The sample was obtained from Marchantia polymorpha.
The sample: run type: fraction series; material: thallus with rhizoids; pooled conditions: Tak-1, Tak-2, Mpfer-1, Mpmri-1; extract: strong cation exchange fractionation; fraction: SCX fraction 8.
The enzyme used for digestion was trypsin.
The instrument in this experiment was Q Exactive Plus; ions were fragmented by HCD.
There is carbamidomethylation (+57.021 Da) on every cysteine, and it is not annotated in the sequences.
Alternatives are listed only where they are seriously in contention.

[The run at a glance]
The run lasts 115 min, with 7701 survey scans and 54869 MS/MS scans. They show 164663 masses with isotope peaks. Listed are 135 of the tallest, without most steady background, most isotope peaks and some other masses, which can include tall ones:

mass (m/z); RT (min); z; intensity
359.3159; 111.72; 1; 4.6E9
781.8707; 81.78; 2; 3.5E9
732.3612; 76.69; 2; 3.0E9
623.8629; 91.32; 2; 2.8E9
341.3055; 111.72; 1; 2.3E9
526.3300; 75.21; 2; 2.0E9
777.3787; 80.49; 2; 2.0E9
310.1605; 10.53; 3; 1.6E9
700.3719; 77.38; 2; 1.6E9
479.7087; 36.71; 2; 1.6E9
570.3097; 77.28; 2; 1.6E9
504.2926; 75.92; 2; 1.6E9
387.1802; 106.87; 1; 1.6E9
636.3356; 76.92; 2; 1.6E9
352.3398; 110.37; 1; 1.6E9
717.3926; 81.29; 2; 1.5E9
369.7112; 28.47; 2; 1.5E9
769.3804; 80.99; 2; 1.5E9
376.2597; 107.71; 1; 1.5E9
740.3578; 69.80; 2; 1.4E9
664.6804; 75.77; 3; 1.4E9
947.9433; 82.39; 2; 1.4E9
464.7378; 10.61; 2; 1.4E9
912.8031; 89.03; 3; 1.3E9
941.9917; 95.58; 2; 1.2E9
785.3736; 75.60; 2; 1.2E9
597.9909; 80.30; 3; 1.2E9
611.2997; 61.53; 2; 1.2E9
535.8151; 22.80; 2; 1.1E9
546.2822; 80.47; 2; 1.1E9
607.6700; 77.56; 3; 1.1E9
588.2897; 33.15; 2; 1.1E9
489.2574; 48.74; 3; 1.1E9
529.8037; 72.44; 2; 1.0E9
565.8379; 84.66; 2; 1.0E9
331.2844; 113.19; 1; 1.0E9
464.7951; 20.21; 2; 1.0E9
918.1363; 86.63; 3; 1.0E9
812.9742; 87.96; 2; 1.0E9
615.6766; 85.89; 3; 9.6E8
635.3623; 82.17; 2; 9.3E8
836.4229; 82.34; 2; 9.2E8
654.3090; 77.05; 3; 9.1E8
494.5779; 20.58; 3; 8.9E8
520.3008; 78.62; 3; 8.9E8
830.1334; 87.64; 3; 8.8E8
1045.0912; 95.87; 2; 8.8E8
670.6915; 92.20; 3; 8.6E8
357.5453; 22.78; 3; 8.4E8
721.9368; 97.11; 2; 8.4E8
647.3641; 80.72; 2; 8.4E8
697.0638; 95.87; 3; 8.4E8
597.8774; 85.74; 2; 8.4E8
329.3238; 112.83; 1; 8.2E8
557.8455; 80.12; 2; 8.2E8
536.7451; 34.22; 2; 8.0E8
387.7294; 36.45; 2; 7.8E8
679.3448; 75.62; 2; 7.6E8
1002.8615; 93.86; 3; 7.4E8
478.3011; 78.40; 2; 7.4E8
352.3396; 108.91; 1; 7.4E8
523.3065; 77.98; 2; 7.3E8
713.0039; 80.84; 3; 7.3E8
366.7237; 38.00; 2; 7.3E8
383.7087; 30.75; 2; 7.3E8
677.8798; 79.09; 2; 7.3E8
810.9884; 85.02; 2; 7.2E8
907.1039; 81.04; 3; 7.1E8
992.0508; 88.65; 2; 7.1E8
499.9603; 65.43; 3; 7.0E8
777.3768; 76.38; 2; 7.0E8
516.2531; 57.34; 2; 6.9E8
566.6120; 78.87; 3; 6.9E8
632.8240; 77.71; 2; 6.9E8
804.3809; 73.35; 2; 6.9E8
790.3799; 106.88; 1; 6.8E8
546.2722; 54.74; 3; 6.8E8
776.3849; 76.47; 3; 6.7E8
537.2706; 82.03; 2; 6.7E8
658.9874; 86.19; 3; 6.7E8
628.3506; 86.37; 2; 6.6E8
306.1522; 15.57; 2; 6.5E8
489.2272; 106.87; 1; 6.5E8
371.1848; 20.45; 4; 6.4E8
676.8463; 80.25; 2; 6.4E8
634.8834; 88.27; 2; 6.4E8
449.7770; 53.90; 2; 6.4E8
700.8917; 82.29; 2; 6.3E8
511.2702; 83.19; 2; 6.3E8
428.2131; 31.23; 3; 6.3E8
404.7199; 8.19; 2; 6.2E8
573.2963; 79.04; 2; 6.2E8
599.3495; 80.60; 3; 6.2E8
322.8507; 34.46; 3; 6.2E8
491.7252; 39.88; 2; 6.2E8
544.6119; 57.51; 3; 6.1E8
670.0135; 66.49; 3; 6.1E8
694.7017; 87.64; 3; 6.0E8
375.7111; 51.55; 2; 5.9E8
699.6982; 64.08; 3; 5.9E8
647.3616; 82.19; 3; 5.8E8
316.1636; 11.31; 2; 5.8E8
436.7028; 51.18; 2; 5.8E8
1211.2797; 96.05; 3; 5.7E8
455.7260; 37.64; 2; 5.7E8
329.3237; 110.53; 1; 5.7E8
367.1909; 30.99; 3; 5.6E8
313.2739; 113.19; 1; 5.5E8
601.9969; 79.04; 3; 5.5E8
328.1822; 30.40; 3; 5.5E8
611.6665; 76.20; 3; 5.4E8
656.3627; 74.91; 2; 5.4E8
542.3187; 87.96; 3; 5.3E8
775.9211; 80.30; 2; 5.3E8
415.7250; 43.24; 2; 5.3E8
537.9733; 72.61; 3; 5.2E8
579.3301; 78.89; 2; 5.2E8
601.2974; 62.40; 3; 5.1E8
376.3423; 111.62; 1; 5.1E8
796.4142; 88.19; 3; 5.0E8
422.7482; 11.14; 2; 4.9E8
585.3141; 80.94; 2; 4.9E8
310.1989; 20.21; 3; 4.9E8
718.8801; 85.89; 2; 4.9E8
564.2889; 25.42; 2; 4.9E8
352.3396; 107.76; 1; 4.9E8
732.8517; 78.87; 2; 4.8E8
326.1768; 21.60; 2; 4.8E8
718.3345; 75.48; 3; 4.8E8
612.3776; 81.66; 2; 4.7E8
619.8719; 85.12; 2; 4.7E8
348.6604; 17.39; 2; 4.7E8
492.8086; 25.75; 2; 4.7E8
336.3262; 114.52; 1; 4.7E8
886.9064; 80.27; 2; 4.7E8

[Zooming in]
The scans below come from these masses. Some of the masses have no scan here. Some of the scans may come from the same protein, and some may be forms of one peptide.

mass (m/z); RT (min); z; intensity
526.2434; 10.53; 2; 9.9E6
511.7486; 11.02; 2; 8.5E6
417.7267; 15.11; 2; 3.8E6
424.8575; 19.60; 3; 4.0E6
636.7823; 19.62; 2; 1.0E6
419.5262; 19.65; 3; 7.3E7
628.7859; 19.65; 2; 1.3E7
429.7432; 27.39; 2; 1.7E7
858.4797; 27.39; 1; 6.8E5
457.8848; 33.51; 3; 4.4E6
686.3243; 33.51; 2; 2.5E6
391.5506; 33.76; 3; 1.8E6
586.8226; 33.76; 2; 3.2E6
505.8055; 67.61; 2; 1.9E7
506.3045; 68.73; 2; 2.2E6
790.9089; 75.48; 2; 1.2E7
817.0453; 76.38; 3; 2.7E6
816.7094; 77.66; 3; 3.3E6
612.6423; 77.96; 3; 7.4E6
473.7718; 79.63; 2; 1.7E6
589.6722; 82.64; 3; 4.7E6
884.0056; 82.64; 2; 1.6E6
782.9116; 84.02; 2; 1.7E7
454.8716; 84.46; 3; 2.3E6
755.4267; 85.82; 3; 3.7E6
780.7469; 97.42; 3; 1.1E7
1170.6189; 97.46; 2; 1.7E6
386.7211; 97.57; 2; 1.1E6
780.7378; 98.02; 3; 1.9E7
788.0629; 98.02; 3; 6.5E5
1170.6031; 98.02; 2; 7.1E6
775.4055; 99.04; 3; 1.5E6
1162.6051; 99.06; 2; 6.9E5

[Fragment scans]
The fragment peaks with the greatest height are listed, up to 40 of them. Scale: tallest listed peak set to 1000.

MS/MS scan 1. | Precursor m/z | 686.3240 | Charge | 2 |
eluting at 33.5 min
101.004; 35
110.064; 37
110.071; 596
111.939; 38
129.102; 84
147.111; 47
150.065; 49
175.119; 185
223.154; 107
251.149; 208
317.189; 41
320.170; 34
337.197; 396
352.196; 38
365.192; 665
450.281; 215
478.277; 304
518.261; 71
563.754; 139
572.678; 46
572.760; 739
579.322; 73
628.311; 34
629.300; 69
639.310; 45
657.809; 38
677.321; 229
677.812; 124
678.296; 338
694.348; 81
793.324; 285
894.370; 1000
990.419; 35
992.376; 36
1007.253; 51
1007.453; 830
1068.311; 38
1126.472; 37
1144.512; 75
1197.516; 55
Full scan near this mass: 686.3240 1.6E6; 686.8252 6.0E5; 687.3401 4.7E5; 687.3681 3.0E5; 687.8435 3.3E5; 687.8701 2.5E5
Possible peptides:
* GGLHLTDCSNAAR, 0.99
Matched peaks: 175.119 [y1], 317.189 [y3], 518.261 [y5], 678.296 [y6], 793.324 [y7], 894.370 [y8], 1007.453 [y9], 1144.512 [y10], 572.760 [y10^2], 629.300 [y11^2], 657.809 [y12^2], 365.192 [b4], 478.277 [b5], 579.322 [b6], 694.348 [b7], 563.754 [b11^2], 1197.516 [b12], 990.419 [y9-17], 337.197 [a4], 450.281 [a5], 677.321 [p-18^2], 677.812 [p-17^2], 223.154 [int. LH-28], 251.149 [int. LH], 352.196 [int. HLT], 110.071 [imm H]

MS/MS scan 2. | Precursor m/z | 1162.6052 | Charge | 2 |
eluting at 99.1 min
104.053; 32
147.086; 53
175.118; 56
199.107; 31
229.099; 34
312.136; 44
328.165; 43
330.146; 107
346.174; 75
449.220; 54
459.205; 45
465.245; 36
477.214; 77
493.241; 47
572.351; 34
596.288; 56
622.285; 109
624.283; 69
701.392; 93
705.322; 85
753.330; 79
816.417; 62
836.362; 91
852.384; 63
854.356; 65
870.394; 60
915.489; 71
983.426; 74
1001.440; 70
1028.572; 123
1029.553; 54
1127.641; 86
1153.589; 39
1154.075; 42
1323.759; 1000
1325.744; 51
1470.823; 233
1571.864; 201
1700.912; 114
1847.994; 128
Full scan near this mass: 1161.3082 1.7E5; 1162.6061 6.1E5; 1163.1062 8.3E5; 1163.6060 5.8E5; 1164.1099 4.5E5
Possible peptides:
* MPTFFETFPVVLVDEQGIVR, 0.99
Matched peaks: 175.118 [y1], 572.351 [y5], 701.392 [y6], 816.417 [y7], 915.489 [y8], 1028.572 [y9], 1127.641 [y10], 1323.759 [y12], 1470.823 [y13], 1571.864 [y14], 1700.912 [y15], 1847.994 [y16], 229.099 [b2], 330.146 [b3], 477.214 [b4], 624.283 [b5], 753.330 [b6], 1001.440 [b8], 312.136 [b3-18], 459.205 [b4-18], 836.362 [b7-18], 983.426 [b8-18], 449.220 [a4], 596.288 [a5], 1153.589 [p-18^2], 1154.075 [p-17^2], 199.107 [int. PT], 328.165 [int. PTF-18], 346.174 [int. PTF], 493.241 [int. PTFF], 622.285 [int. PTFFE], 104.053 [imm M]

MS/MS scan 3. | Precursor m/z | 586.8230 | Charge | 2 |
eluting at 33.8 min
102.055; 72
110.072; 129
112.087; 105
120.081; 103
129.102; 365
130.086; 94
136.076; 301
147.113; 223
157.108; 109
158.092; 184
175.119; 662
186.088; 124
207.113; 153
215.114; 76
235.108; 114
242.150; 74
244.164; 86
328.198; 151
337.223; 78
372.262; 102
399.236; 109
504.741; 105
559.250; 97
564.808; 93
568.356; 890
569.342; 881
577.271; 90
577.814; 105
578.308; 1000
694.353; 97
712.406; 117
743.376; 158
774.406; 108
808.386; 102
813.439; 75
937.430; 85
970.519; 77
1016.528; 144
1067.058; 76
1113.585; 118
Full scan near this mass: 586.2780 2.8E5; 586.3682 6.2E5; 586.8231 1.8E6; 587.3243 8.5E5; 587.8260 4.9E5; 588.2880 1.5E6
Possible peptides:
* RLEAELTGGAR, 0.99
Matched peaks: 175.119 [y1], 774.406 [y8], 1016.528 [y10], 399.236 [b3], 712.406 [b6], 813.439 [b7], 157.108 [y1-18], 158.092 [y1-17], 577.814 [p-18^2], 578.308 [p-17^2], 186.088 [int. GGA], 102.055 [imm E], 112.087 [imm R-17]

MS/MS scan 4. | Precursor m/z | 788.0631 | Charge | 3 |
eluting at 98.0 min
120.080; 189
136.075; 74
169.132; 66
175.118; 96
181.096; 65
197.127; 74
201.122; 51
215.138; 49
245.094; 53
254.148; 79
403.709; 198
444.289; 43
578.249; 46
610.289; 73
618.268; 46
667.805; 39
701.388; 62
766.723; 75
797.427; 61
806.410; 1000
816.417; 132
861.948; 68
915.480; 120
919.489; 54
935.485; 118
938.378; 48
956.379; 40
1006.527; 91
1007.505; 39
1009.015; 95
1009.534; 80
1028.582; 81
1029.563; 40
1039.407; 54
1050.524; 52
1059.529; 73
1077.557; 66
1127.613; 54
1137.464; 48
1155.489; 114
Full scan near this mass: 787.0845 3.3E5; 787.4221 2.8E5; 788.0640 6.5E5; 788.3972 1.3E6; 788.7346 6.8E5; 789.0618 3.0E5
Relative to scan 2, the neutral mass is about 37.97 Da heavier. Shared peaks include that scan's y1, y6, y7 and y8. Shifted by that mass: scan 2's b8 to 1039.407.
Possible peptides:
* M[+15.9949]PTFFETFPVVLVDEQGIVR plus a sodium ion in place of a proton (+21.982 Da), site not determined, 0.80
* MP[+15.9949]TFFETFPVVLVDEQGIVR plus a sodium ion in place of a proton (+21.982 Da), site not determined, 0.10
The peaks do not settle the modification site.
Matched peaks, taking the likeliest candidate: 175.118 [y1], 444.289 [y4], 701.388 [y6], 816.417 [y7], 915.480 [y8], 861.948 [y15^2], 935.485 [y16^2], 1009.015 [y17^2], 1059.529 [y18^2], 245.094 [b2], 1039.407 [b8], 1050.524 [y18-18^2], 181.096 [b2-64], 766.723 [p-64^3], 120.080 [imm F]

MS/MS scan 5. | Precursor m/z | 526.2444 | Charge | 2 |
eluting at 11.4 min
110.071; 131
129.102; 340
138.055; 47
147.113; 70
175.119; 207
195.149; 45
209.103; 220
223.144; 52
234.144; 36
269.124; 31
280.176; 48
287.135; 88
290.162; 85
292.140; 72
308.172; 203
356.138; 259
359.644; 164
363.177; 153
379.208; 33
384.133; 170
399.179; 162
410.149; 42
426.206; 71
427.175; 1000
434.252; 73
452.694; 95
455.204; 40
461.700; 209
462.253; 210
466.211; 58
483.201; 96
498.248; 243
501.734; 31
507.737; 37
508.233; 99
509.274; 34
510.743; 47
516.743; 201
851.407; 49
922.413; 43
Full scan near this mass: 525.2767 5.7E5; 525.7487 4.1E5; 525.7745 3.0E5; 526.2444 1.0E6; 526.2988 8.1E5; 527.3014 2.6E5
Possible peptides: no confident match

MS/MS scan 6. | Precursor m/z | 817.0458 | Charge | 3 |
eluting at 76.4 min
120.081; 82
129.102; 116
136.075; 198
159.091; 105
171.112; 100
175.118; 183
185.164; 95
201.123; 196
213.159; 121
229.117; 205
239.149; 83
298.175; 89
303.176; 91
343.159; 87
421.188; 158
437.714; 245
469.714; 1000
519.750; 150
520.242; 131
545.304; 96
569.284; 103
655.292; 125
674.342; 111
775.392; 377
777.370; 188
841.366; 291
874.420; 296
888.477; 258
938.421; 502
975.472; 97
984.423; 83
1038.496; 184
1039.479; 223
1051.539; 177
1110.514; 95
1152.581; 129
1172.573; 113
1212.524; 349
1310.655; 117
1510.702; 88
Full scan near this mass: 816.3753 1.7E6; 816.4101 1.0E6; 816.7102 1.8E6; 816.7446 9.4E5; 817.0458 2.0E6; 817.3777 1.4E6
Possible peptides:
* VENWEARPDDPVTPPGM[+15.9949]FSMR picked at isotope +2, 0.45
* VENWEARPDDPVTPPGMFSM[+15.9949]R picked at isotope +2, 0.25
* VENWEARPDDPVTPP[+15.9949]GMFSMR picked at isotope +2, 0.20
The peaks do not settle the modification site.
Matched peaks, taking the likeliest candidate: 175.118 [y1], 841.366 [y7], 421.188 [y7^2], 938.421 [y8], 469.714 [y8^2], 520.242 [y9^2], 229.117 [b2], 343.159 [b3], 1212.524 [b10], 655.292 [b11^2], 777.370 [y7-64], 874.420 [y8-64], 437.714 [y8-64^2], 975.472 [y9-64], 201.123 [a2], 298.175 [int. PVT], 120.081 [imm F], 159.091 [imm W]

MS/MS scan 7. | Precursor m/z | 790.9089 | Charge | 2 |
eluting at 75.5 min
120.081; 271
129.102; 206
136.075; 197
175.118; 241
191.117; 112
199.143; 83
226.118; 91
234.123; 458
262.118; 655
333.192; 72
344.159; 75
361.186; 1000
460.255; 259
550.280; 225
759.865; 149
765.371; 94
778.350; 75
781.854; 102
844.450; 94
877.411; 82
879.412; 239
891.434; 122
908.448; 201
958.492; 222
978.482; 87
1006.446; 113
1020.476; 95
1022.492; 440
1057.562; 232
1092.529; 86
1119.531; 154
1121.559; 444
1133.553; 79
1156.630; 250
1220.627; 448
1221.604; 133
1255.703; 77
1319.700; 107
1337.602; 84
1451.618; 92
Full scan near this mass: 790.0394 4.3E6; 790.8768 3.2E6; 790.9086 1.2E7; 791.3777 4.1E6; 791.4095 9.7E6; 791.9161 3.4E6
Possible peptides:
* NFVVVNGSM[+15.9949]SELIR, 0.90
Matched peaks: 175.118 [y1], 908.448 [y8], 1022.492 [y9], 1121.559 [y10], 1220.627 [y11], 1319.700 [y12], 262.118 [b2], 361.186 [b3], 460.255 [b4], 844.450 [y8-64], 958.492 [y9-64], 1057.562 [y10-64], 1156.630 [y11-64], 1255.703 [y12-64], 344.159 [b3-17], 234.123 [a2], 333.192 [a3], 199.143 [int. VV], 120.081 [imm F]

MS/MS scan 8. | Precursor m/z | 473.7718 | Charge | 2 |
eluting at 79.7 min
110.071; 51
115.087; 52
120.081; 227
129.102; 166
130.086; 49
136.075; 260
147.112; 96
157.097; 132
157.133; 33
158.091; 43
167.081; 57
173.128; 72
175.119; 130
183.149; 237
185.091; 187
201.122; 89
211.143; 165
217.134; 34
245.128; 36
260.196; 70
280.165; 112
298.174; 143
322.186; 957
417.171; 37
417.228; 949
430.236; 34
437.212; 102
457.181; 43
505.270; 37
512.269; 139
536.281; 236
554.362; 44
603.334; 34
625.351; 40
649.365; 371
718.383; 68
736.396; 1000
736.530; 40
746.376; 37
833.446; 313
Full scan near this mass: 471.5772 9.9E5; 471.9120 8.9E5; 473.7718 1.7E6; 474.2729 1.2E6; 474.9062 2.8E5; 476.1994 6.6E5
Possible peptides:
* LPSLVDFR, 0.99
Matched peaks: 175.119 [y1], 322.186 [y2], 437.212 [y3], 536.281 [y4], 649.365 [y5], 736.396 [y6], 833.446 [y7], 417.228 [y7^2], 211.143 [b2], 298.174 [b3], 625.351 [b6], 158.091 [y1-17], 718.383 [y6-18], 280.165 [b3-18], 183.149 [a2], 157.097 [int. PS-28], 167.081 [int. PS-18], 173.128 [int. SL-28], 185.091 [int. PS], 201.122 [int. SL], 512.269 [int. PSLVD], 120.081 [imm F]

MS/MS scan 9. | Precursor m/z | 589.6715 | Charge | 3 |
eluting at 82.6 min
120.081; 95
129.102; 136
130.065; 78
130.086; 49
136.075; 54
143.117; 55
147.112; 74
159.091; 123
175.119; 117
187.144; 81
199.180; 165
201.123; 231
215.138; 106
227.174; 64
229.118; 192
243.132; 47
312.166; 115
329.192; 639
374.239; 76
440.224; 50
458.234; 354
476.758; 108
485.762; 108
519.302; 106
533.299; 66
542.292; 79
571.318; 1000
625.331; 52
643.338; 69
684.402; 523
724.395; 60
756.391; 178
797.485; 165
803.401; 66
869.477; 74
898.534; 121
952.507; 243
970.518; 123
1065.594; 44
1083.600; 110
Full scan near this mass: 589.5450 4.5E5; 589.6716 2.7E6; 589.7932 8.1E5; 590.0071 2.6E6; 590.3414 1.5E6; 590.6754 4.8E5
Possible peptides:
* DLVKENGLTLIIEPGR, 0.99
Matched peaks: 175.119 [y1], 329.192 [y3], 458.234 [y4], 571.318 [y5], 684.402 [y6], 797.485 [y7], 898.534 [y8], 229.118 [b2], 756.391 [b7], 869.477 [b8], 970.518 [b9], 485.762 [b9^2], 1083.600 [b10], 312.166 [y3-17], 440.224 [y4-18], 952.507 [b9-18], 476.758 [b9-18^2], 1065.594 [b10-18], 533.299 [b10-18^2], 201.123 [a2], 187.144 [int. LT-28], 199.180 [int. LI-28], 215.138 [int. LT], 227.174 [int. LI], 243.132 [int. IE]

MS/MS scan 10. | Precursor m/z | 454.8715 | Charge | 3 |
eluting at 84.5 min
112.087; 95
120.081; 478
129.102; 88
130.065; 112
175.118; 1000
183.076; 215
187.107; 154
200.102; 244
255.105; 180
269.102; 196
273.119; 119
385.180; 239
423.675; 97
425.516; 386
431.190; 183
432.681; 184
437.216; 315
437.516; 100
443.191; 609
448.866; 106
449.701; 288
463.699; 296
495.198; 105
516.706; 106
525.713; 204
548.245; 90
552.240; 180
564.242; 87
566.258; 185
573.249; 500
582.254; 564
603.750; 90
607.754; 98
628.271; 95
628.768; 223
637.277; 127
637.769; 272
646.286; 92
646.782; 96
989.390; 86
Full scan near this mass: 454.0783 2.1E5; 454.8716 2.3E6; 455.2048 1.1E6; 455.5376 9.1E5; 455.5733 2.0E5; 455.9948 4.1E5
Possible peptides:
* AQLGEIFEFDR, carrying a calcium ion in place of two protons (+37.947 Da) at an undetermined site, 0.90
Matched peaks: 175.118 [y1], 437.216 [y3], 566.258 [y4], 525.713 [y8^2], 582.254 [y9^2], 646.286 [y10^2], 431.190 [y10^3], 200.102 [b2], 273.119 [y2-17], 548.245 [y4-18], 516.706 [y8-18^2], 573.249 [y9-18^2], 637.277 [y10-18^2], 637.769 [y10-17^2], 183.076 [b2-17], 448.866 [p-18^3], 112.087 [imm R-17], 120.081 [imm F], 646.782 [y10^2 iso1]

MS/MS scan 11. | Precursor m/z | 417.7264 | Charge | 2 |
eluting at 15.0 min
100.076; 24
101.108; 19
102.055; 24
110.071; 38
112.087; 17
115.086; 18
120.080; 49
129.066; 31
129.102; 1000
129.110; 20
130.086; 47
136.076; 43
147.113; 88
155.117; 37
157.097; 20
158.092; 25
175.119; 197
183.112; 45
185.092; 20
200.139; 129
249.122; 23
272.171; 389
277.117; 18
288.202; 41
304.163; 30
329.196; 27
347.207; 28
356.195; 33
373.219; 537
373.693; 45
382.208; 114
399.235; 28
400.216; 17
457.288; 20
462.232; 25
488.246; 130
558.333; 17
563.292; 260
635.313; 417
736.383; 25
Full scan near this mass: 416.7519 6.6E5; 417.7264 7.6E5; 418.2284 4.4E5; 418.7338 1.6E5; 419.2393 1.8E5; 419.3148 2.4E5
Possible peptides:
* AKFDPTR, 0.99
Matched peaks: 175.119 [y1], 373.219 [y3], 488.246 [y4], 635.313 [y5], 382.208 [y6^2], 200.139 [b2], 347.207 [b3], 462.232 [b4], 158.092 [y1-17], 356.195 [y3-17], 373.693 [y6-17^2], 183.112 [b2-17], 329.196 [b3-18], 101.108 [imm K], 112.087 [imm R-17], 120.080 [imm F]

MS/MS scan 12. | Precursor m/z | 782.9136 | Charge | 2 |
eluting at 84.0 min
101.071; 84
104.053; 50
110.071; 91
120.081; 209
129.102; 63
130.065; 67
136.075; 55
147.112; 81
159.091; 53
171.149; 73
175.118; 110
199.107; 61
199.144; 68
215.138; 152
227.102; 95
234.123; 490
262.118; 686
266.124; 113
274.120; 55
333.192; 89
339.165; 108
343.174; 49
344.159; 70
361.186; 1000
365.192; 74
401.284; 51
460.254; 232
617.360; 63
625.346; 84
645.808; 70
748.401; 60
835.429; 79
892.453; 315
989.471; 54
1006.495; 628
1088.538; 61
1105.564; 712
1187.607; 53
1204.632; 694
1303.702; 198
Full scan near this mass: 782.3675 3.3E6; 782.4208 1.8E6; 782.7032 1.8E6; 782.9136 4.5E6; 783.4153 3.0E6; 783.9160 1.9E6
Against scan 7, this peptide measures about 15.99 Da lighter. Recurring here: scan 7's b2, b3, b4 and y1. Moved by the same mass: that scan's y8 to 892.453, y9 to 1006.495, y10 to 1105.564, y11 to 1204.632, y12 to 1303.702.
Possible peptides:
* NFVVVNGSMSELIR, 0.99
Matched peaks: 175.118 [y1], 401.284 [y3], 617.360 [y5], 748.401 [y6], 835.429 [y7], 892.453 [y8], 1006.495 [y9], 1105.564 [y10], 1204.632 [y11], 1303.702 [y12], 262.118 [b2], 361.186 [b3], 460.254 [b4], 989.471 [y9-17], 1088.538 [y10-17], 1187.607 [y11-17], 343.174 [b3-18], 344.159 [b3-17], 234.123 [a2], 333.192 [a3], 171.149 [int. VV-28], 199.144 [int. VV], 104.053 [imm M], 120.081 [imm F]

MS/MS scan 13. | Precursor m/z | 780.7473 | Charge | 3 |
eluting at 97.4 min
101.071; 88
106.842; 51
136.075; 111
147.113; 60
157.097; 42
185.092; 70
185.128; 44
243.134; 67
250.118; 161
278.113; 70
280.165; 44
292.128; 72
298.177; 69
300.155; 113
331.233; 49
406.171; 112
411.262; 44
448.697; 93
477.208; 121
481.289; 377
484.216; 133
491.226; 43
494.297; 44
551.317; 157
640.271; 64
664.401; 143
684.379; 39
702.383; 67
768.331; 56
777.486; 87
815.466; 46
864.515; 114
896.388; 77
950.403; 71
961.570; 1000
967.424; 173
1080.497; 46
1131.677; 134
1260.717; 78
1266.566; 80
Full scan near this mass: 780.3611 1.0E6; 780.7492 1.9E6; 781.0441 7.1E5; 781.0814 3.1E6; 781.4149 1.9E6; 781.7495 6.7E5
Possible peptides:
* NYQAYQQALEGLPSIIGYAIK, 0.99
Matched peaks: 147.113 [y1], 331.233 [y3], 494.297 [y4], 551.317 [y5], 664.401 [y6], 777.486 [y7], 864.515 [y8], 961.570 [y9], 481.289 [y9^2], 1131.677 [y11], 1260.717 [y12], 278.113 [b2], 406.171 [b3], 477.208 [b4], 640.271 [b5], 768.331 [b6], 896.388 [b7], 967.424 [b8], 1266.566 [b11], 950.403 [b8-17], 250.118 [a2], 157.097 [int. PS-28], 185.092 [int. PS], 185.128 [int. AL], 243.134 [int. LE], 280.165 [int. LPS-18], 292.128 [int. YQ], 298.177 [int. LPS], 300.155 [int. LEG], 411.262 [int. LPSI], 491.226 [int. QAYQ], 101.071 [imm Q], 136.075 [imm Y]

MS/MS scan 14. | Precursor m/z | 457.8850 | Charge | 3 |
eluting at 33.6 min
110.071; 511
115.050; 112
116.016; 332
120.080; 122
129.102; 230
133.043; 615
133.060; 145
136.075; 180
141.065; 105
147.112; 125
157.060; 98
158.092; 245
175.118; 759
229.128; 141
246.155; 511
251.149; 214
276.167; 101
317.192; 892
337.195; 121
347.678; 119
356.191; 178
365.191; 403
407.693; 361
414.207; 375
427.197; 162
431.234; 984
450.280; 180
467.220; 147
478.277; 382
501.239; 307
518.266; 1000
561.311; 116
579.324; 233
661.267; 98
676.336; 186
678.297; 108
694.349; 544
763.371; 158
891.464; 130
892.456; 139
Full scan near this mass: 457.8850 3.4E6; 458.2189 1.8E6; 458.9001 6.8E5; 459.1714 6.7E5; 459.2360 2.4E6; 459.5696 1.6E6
The same neutral mass as scan 1, in a different charge state and at about the same time. Shared peaks include scan 1's b4, b5, b6, b7, y1, y3, y5 and y6.
Possible peptides:
* GGLHLTDCSNAAR, 0.99
Matched peaks: 175.118 [y1], 246.155 [y2], 317.192 [y3], 431.234 [y4], 518.266 [y5], 678.297 [y6], 115.050 [b2], 365.191 [b4], 478.277 [b5], 579.324 [b6], 694.349 [b7], 347.678 [b7^2], 158.092 [y1-17], 229.128 [y2-17], 414.207 [y4-17], 501.239 [y5-17], 661.267 [y6-17], 561.311 [b6-18], 676.336 [b7-18], 337.195 [a4], 450.280 [a5], 251.149 [int. LH], 467.220 [int. HLTD], 110.071 [imm H], 133.043 [imm C(cam)]

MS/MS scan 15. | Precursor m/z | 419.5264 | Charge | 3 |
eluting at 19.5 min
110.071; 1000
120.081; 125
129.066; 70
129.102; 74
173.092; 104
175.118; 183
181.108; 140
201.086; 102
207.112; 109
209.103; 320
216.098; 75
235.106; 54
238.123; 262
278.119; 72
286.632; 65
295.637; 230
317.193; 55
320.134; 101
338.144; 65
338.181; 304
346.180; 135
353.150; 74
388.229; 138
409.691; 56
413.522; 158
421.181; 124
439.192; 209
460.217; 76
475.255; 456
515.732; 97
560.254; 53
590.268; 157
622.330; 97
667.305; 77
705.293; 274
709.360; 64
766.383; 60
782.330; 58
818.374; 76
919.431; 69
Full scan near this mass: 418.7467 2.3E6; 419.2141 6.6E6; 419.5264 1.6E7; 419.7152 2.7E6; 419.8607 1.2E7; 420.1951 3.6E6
Possible peptides:
* HAETLDDHYR, 0.99
Matched peaks: 175.118 [y1], 338.181 [y2], 238.123 [y3^2], 590.268 [y4], 295.637 [y4^2], 705.293 [y5], 353.150 [y5^2], 818.374 [y6], 409.691 [y6^2], 919.431 [y7], 460.217 [y7^2], 560.254 [y9^2], 209.103 [b2], 338.144 [b3], 439.192 [b4], 667.305 [b6], 782.330 [b7], 286.632 [y4-18^2], 515.732 [y8-18^2], 320.134 [b3-18], 421.181 [b4-18], 181.108 [a2], 413.522 [p-18^3], 173.092 [int. AE-28], 201.086 [int. AE], 110.071 [imm H]

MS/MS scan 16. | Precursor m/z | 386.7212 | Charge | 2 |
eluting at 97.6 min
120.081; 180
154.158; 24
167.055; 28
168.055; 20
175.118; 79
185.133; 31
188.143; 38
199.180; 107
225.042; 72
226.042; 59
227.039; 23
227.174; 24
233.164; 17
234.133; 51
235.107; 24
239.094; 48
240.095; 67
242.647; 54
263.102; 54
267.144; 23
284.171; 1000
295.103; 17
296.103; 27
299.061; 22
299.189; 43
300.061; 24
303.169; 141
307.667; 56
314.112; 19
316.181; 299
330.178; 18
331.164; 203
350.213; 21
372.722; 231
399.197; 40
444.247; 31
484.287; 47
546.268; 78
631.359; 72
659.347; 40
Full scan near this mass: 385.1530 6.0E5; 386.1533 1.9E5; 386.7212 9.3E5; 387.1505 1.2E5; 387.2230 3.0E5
Possible peptides: unidentified

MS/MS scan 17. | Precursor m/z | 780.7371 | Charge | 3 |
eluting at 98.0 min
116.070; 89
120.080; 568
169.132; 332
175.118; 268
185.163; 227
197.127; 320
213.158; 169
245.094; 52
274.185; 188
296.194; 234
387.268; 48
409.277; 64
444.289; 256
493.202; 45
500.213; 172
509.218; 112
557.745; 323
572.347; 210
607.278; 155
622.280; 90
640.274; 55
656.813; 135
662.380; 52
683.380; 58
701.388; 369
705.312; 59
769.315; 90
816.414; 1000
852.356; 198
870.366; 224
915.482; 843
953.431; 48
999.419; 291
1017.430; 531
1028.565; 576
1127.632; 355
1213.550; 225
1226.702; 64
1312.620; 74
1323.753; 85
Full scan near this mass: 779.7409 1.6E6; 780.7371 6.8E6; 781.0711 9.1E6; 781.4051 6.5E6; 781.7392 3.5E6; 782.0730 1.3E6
Against scan 2, this peptide measures about 15.99 Da heavier. The peaks in common include that scan's y1, y5, y6, y7, y8, y9, y10 and y12. Moved by the same mass: that scan's b2 to 245.094, b5 to 640.274, b6 to 769.315, b8 to 1017.430.
Possible peptides:
* M[+15.9949]PTFFETFPVVLVDEQGIVR, 0.95
Matched peaks: 175.118 [y1], 274.185 [y2], 387.268 [y3], 444.289 [y4], 572.347 [y5], 701.388 [y6], 816.414 [y7], 915.482 [y8], 1028.565 [y9], 1127.632 [y10], 1226.702 [y11], 1323.753 [y12], 662.380 [y12^2], 245.094 [b2], 640.274 [b5], 769.315 [b6], 870.366 [b7], 1017.430 [b8], 1213.550 [b10], 1312.620 [b11], 683.380 [y6-18], 852.356 [b7-18], 953.431 [b8-64], 999.419 [b8-18], 169.132 [int. PV-28], 185.163 [int. VL-28], 197.127 [int. PV], 213.158 [int. VL], 296.194 [int. PVV], 409.277 [int. PVVL], 622.280 [int. PTFFE], 120.080 [imm F]

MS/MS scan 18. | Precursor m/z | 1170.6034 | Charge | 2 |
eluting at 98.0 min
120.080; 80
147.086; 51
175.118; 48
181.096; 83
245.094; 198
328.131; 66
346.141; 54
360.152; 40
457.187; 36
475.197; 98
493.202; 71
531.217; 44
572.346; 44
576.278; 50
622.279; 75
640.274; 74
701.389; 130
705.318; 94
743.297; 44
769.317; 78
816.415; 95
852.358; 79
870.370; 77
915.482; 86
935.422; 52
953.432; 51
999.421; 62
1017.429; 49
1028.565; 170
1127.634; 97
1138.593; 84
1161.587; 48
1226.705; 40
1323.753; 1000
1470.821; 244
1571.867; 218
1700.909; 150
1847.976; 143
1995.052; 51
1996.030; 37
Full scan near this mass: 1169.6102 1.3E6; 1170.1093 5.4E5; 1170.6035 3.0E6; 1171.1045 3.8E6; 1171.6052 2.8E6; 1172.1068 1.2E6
The same neutral mass as scan 17, at another charge and at about the same time. Shared peaks include that scan's y5, y6, y7, y8, y9, y10, y11 and y12.
Possible peptides:
* M[+15.9949]PTFFETFPVVLVDEQGIVR, 0.99
Matched peaks: 175.118 [y1], 572.346 [y5], 701.389 [y6], 816.415 [y7], 915.482 [y8], 1028.565 [y9], 1127.634 [y10], 1226.705 [y11], 1323.753 [y12], 1470.821 [y13], 1571.867 [y14], 1700.909 [y15], 1847.976 [y16], 1995.052 [y17], 245.094 [b2], 346.141 [b3], 640.274 [b5], 769.317 [b6], 870.370 [b7], 1017.429 [b8], 181.096 [b2-64], 328.131 [b3-18], 475.197 [b4-18], 576.278 [b5-64], 705.318 [b6-64], 852.358 [b7-18], 953.432 [b8-64], 999.421 [b8-18], 1138.593 [p-64^2], 1161.587 [p-18^2], 622.279 [int. PTFFE], 120.080 [imm F]

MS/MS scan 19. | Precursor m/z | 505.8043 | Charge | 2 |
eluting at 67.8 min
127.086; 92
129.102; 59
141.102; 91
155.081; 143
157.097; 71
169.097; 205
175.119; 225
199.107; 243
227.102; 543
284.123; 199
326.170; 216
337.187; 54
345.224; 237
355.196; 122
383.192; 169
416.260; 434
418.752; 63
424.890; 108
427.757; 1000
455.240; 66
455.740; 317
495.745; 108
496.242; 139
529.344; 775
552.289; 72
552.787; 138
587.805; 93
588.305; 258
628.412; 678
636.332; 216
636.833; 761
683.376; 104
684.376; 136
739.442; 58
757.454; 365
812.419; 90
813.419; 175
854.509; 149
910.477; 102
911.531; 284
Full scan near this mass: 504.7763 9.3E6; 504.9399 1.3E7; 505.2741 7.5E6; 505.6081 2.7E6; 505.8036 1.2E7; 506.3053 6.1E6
Possible peptides:
* VGPEVIAGLR, 0.99
Matched peaks: 175.119 [y1], 345.224 [y3], 416.260 [y4], 529.344 [y5], 628.412 [y6], 757.454 [y7], 854.509 [y8], 427.757 [y8^2], 911.531 [y9], 157.097 [b2], 383.192 [b4], 739.442 [y7-18], 418.752 [y8-18^2], 129.102 [a2], 355.196 [a4], 127.086 [int. GP-28], 155.081 [int. GP], 199.107 [int. PE-28], 227.102 [int. PE], 284.123 [int. GPE], 326.170 [int. PEV]

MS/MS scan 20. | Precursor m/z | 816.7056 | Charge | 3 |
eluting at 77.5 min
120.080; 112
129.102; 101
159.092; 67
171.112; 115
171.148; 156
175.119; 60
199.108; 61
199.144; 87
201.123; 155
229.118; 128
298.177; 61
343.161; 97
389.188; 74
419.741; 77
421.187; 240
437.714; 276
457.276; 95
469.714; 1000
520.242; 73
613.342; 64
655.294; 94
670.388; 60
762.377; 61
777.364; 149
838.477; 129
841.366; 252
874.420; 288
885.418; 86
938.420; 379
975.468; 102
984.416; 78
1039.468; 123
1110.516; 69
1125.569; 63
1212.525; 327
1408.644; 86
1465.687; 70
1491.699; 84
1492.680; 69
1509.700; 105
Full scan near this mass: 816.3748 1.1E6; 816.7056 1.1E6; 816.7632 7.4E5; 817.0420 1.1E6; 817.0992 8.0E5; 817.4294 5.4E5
Possible peptides:
* VENWEARPDDPVTPPGM[+15.9949]FSMR picked at isotope +1, 0.40
* VENWEARPDDPVTPPGMFSM[+15.9949]R picked at isotope +1, 0.30
* VENWEARPDDPVTPP[+15.9949]GMFSMR picked at isotope +1, 0.20
The peaks do not settle the modification site.
Matched peaks, taking the likeliest candidate: 175.119 [y1], 841.366 [y7], 421.187 [y7^2], 938.420 [y8], 469.714 [y8^2], 1039.468 [y9], 520.242 [y9^2], 229.118 [b2], 343.161 [b3], 885.418 [b7], 1212.525 [b10], 655.294 [b11^2], 1408.644 [b12], 1509.700 [b13], 389.188 [y7-64^2], 874.420 [y8-64], 437.714 [y8-64^2], 975.468 [y9-64], 1491.699 [b13-18], 1492.680 [b13-17], 201.123 [a2], 171.112 [int. TP-28], 199.108 [int. TP], 298.177 [int. PVT], 120.080 [imm F], 159.092 [imm W]

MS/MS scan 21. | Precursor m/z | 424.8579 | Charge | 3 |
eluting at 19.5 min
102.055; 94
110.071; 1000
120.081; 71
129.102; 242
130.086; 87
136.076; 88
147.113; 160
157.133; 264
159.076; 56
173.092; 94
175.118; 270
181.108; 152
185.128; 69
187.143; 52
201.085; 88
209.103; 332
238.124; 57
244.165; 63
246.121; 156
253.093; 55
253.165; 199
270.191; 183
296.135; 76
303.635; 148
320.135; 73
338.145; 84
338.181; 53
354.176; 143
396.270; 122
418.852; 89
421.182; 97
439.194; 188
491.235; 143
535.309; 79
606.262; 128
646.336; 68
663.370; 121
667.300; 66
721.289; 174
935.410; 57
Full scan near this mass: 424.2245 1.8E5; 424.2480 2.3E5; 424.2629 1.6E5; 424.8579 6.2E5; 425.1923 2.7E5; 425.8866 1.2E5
Relative to scan 15, the neutral mass is about 15.99 Da heavier. Shared peaks include that scan's b2, b3, b4, b6, y1 and y2. Shifted by that mass, divided by the ion's charge: scan 15's y3^2 to 246.121, y4 to 606.262, y4^2 to 303.635, y5 to 721.289.
Possible peptides:
* HAETLDDH[+15.9949]YR, 0.75
* anything else, 0.25
Matched peaks: 175.118 [y1], 338.181 [y2], 491.235 [y3], 246.121 [y3^2], 606.262 [y4], 303.635 [y4^2], 721.289 [y5], 209.103 [b2], 338.145 [b3], 439.194 [b4], 667.300 [b6], 320.135 [b3-18], 421.182 [b4-18], 181.108 [a2], 418.852 [p-18^3], 173.092 [int. AE-28], 201.085 [int. AE], 102.055 [imm E], 110.071 [imm H], 136.076 [imm Y]

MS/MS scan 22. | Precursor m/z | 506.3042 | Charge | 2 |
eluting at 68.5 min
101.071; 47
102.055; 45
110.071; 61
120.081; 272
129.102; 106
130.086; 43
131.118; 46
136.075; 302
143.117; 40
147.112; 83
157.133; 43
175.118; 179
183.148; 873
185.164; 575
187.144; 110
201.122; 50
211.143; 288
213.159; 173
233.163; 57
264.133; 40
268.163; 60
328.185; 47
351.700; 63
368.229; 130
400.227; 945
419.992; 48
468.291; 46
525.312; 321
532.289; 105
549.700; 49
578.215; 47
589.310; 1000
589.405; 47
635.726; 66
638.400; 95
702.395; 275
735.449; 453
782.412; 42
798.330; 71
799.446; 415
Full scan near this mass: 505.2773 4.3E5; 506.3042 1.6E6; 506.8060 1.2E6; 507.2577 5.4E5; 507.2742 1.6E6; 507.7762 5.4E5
Possible peptides:
* VLPIGPM[+15.9949]LR, 0.90
Matched peaks: 175.118 [y1], 532.289 [y4], 589.310 [y5], 702.395 [y6], 351.700 [y6^2], 799.446 [y7], 400.227 [y7^2], 213.159 [b2], 468.291 [y4-64], 525.312 [y5-64], 638.400 [y6-64], 735.449 [y7-64], 782.412 [y7-17], 368.229 [y7-64^2], 185.164 [a2], 183.148 [int. LP-28], 211.143 [int. LP], 268.163 [int. PIG]

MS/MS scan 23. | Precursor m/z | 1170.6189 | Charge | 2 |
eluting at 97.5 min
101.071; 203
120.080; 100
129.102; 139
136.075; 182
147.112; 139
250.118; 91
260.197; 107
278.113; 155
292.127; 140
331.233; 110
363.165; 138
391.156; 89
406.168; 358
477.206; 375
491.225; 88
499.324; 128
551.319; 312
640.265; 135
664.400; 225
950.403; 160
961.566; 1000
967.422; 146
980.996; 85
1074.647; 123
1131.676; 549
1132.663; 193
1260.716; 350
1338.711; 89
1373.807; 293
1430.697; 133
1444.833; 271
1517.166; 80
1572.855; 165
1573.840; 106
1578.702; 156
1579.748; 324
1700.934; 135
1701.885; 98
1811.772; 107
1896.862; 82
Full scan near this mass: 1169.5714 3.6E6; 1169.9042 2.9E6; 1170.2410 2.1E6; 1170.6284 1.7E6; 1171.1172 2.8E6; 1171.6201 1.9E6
The same neutral mass as scan 13, at another charge and at about the same time. The peaks in common include scan 13's b8, y1, y3, y5, y6, y9, y11 and y12.
Possible peptides:
* NYQAYQQALEGLPSIIGYAIK, 0.99
Matched peaks: 147.112 [y1], 260.197 [y2], 331.233 [y3], 551.319 [y5], 664.400 [y6], 961.566 [y9], 1074.647 [y10], 1131.676 [y11], 1260.716 [y12], 1373.807 [y13], 1444.833 [y14], 1700.934 [y16], 278.113 [b2], 406.168 [b3], 477.206 [b4], 640.265 [b5], 967.422 [b8], 129.102 [y1-18], 950.403 [b8-17], 250.118 [a2], 292.127 [int. YQ], 363.165 [int. YQA], 491.225 [int. QAYQ], 101.071 [imm Q], 136.075 [imm Y]

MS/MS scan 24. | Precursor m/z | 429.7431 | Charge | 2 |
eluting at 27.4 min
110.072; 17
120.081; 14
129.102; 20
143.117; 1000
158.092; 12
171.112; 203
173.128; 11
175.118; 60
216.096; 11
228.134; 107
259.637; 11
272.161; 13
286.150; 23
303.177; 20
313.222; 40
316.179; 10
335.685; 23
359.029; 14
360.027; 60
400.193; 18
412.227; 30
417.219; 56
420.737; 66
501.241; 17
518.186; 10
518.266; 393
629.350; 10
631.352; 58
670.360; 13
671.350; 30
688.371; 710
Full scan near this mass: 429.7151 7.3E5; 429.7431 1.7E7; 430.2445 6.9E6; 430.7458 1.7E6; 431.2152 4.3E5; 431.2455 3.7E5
Possible peptides:
* GIGITNQR, 0.99
Matched peaks: 175.118 [y1], 303.177 [y2], 417.219 [y3], 518.266 [y4], 259.637 [y4^2], 631.352 [y5], 316.179 [y5^2], 688.371 [y6], 171.112 [b2], 228.134 [b3], 158.092 [y1-17], 286.150 [y2-17], 400.193 [y3-17], 501.241 [y4-17], 670.360 [y6-18], 671.350 [y6-17], 335.685 [y6-18^2], 143.117 [a2], 420.737 [p-18^2], 216.096 [int. TN], 272.161 [int. GIT]

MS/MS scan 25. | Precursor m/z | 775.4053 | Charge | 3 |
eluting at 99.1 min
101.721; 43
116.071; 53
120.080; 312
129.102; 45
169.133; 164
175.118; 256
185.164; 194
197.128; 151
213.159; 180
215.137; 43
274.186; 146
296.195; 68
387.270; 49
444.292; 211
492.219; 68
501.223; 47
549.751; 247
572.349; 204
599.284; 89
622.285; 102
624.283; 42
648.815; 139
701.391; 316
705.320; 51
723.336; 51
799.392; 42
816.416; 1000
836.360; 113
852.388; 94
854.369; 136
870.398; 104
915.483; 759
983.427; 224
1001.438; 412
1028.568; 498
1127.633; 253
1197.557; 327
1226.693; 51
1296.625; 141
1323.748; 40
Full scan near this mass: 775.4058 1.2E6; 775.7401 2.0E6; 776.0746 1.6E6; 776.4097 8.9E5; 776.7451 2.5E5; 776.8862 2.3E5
The same neutral mass as scan 2, at another charge and at about the same time. The peaks in common include scan 2's y1, y5, y6, y7, y8, y9, y10 and y12.
Possible peptides:
* MPTFFETFPVVLVDEQGIVR, 0.98
Matched peaks: 175.118 [y1], 274.186 [y2], 387.270 [y3], 444.292 [y4], 572.349 [y5], 701.391 [y6], 816.416 [y7], 915.483 [y8], 1028.568 [y9], 1127.633 [y10], 1226.693 [y11], 1323.748 [y12], 624.283 [b5], 854.369 [b7], 1001.438 [b8], 1197.557 [b10], 1296.625 [b11], 799.392 [y7-17], 836.360 [b7-18], 983.427 [b8-18], 169.133 [int. PV-28], 185.164 [int. VL-28], 197.128 [int. PV], 213.159 [int. VL], 296.195 [int. PVV], 622.285 [int. PTFFE], 120.080 [imm F]

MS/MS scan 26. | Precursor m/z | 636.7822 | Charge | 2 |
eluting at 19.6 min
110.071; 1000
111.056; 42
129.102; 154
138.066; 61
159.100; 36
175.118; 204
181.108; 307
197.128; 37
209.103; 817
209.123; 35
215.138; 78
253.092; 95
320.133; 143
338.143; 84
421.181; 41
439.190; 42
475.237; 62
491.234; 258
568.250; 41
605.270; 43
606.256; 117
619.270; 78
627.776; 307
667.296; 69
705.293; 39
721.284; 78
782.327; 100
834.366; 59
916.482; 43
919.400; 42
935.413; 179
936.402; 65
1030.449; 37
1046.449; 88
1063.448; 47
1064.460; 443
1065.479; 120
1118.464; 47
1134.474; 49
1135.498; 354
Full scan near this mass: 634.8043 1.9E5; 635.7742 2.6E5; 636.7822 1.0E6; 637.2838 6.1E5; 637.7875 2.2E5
Compared with scan 15, this peptide measures about 15.99 Da heavier. The peaks in common include scan 15's b2, b3, b4, b6, b7 and y1. Shifted by that mass, divided by the ion's charge: scan 15's y4 to 606.256, y5 to 721.284, y6 to 834.366, y7 to 935.413, y9^2 to 568.250.
Possible peptides:
* HAETLDDH[+15.9949]YR, 0.75
* anything else, 0.25
Matched peaks: 175.118 [y1], 491.234 [y3], 606.256 [y4], 721.284 [y5], 834.366 [y6], 935.413 [y7], 1064.460 [y8], 1135.498 [y9], 568.250 [y9^2], 209.103 [b2], 338.143 [b3], 439.190 [b4], 667.296 [b6], 782.327 [b7], 1046.449 [y8-18], 1118.464 [y9-17], 320.133 [b3-18], 421.181 [b4-18], 181.108 [a2], 627.776 [p-18^2], 197.128 [int. TL-18], 215.138 [int. TL], 110.071 [imm H]

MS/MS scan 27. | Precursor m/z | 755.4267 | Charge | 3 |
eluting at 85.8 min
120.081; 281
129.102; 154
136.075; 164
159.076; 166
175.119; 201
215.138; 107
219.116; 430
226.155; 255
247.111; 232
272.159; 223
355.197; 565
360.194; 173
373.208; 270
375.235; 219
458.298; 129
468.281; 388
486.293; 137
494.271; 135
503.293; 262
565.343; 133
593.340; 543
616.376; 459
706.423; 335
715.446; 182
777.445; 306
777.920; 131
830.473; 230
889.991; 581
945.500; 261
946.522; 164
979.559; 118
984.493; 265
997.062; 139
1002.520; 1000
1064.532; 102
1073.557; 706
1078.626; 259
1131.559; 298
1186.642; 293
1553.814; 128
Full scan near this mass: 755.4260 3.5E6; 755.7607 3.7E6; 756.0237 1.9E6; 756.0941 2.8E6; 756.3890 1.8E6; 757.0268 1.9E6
Possible peptides:
* TGLTIPKPNGVLAGDDVLQSIR, 0.99
Matched peaks: 175.119 [y1], 375.235 [y3], 503.293 [y4], 616.376 [y5], 715.446 [y6], 830.473 [y7], 945.500 [y8], 1002.520 [y9], 1073.557 [y10], 1186.642 [y11], 1553.814 [y15], 889.991 [y17^2], 997.062 [y19^2], 159.076 [b2], 272.159 [b3], 373.208 [b4], 486.293 [b5], 979.559 [b10], 1078.626 [b11], 355.197 [b4-18], 468.281 [b5-18], 458.298 [a5], 215.138 [int. LT], 226.155 [int. PK], 494.271 [int. PKPNG], 593.340 [int. PKPNGV]

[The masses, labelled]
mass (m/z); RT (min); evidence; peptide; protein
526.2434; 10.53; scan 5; not assigned; -
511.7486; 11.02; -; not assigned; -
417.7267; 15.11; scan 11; AKFDPTR; diaminopimelate decarboxylase (A0AAF6ALD7)
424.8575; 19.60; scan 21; HAETLDDH[+15.9949]YR (uncertain); diaminopimelate decarboxylase (A0AAF6ALD7), if the peptide is right
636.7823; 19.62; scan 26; HAETLDDH[+15.9949]YR (uncertain); diaminopimelate decarboxylase (A0AAF6ALD7), if the peptide is right
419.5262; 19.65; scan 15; HAETLDDHYR; diaminopimelate decarboxylase (A0AAF6ALD7)
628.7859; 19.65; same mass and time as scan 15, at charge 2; HAETLDDHYR; diaminopimelate decarboxylase (A0AAF6ALD7)
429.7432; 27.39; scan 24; GIGITNQR; glycerol kinase (A0A176VPF7)
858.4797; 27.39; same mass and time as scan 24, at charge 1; GIGITNQR; glycerol kinase (A0A176VPF7)
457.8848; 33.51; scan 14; GGLHLTDCSNAAR; glycerol kinase (A0A176VPF7)
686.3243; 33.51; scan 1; GGLHLTDCSNAAR; glycerol kinase (A0A176VPF7)
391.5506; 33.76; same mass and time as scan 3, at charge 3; RLEAELTGGAR; glycerol kinase (A0A176VPF7)
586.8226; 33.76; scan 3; RLEAELTGGAR; glycerol kinase (A0A176VPF7)
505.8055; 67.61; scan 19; VGPEVIAGLR; glycerol kinase (A0A176VPF7)
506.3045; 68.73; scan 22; VLPIGPM[+15.9949]LR; Glycosyltransferase (A0A176VB69)
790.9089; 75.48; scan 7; NFVVVNGSM[+15.9949]SELIR; diaminopimelate decarboxylase (A0AAF6ALD7)
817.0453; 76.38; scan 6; VENWEARPDDPVTPPGM[+15.9949]FSMR picked at isotope +2 (site uncertain); Glycosyltransferase (A0A176VB69)
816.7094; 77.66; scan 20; VENWEARPDDPVTPPGM[+15.9949]FSMR picked at isotope +1 (site uncertain); Glycosyltransferase (A0A176VB69)
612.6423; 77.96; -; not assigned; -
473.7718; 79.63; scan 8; LPSLVDFR; Glycosyltransferase (A0A176VB69)
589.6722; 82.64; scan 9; DLVKENGLTLIIEPGR; diaminopimelate decarboxylase (A0AAF6ALD7)
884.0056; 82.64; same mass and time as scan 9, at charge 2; DLVKENGLTLIIEPGR; diaminopimelate decarboxylase (A0AAF6ALD7)
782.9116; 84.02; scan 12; NFVVVNGSMSELIR; diaminopimelate decarboxylase (A0AAF6ALD7)
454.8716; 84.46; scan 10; AQLGEIFEFDR and a calcium ion in place of two protons (+37.947 Da), position not fixed by the fragments; psbB
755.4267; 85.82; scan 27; TGLTIPKPNGVLAGDDVLQSIR; Glycosyltransferase (A0A176VB69)
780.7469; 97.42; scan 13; NYQAYQQALEGLPSIIGYAIK; diaminopimelate decarboxylase (A0AAF6ALD7)
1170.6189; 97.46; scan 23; NYQAYQQALEGLPSIIGYAIK; diaminopimelate decarboxylase (A0AAF6ALD7)
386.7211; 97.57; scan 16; not assigned; -
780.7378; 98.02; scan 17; M[+15.9949]PTFFETFPVVLVDEQGIVR; psbB
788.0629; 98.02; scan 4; M[+15.9949]PTFFETFPVVLVDEQGIVR with a sodium ion in place of a proton (+21.982 Da) (unlocalised) (site uncertain); psbB
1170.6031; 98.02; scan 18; M[+15.9949]PTFFETFPVVLVDEQGIVR; psbB
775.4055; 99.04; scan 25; MPTFFETFPVVLVDEQGIVR; psbB
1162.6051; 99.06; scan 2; MPTFFETFPVVLVDEQGIVR; psbB

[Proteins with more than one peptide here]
- Scans 1, 3, 14, 19 and 24: 4 peptides of glycerol kinase (AXG93_3271s1040, A0A176VPF7). These scans cover residues 68-85, 116-126 and 183-195 of its 573 residues.
- Scans 2, 4, 10, 17, 18 and 25: 2 peptides of Photosystem II CP47 reaction center protein (psbB, P06412). These scans cover residues 359-378 and 424-434 of its 508 residues.
- Scans 6, 8, 20, 22 and 27: 4 peptides of Glycosyltransferase (AXG93_406s1040, A0A176VB69). These scans cover residues 161-181, 190-197, 235-243 and 446-467 of its 515 residues.
- Scans 7, 9, 11, 12, 13, 15 and 23: 5 peptides of diaminopimelate decarboxylase (Mp_1g04250, A0AAF6ALD7). These scans cover residues 138-158, 190-196, 359-374, 397-410 and 501-510 of its 515 residues. Scans 21 and 26 may belong here too.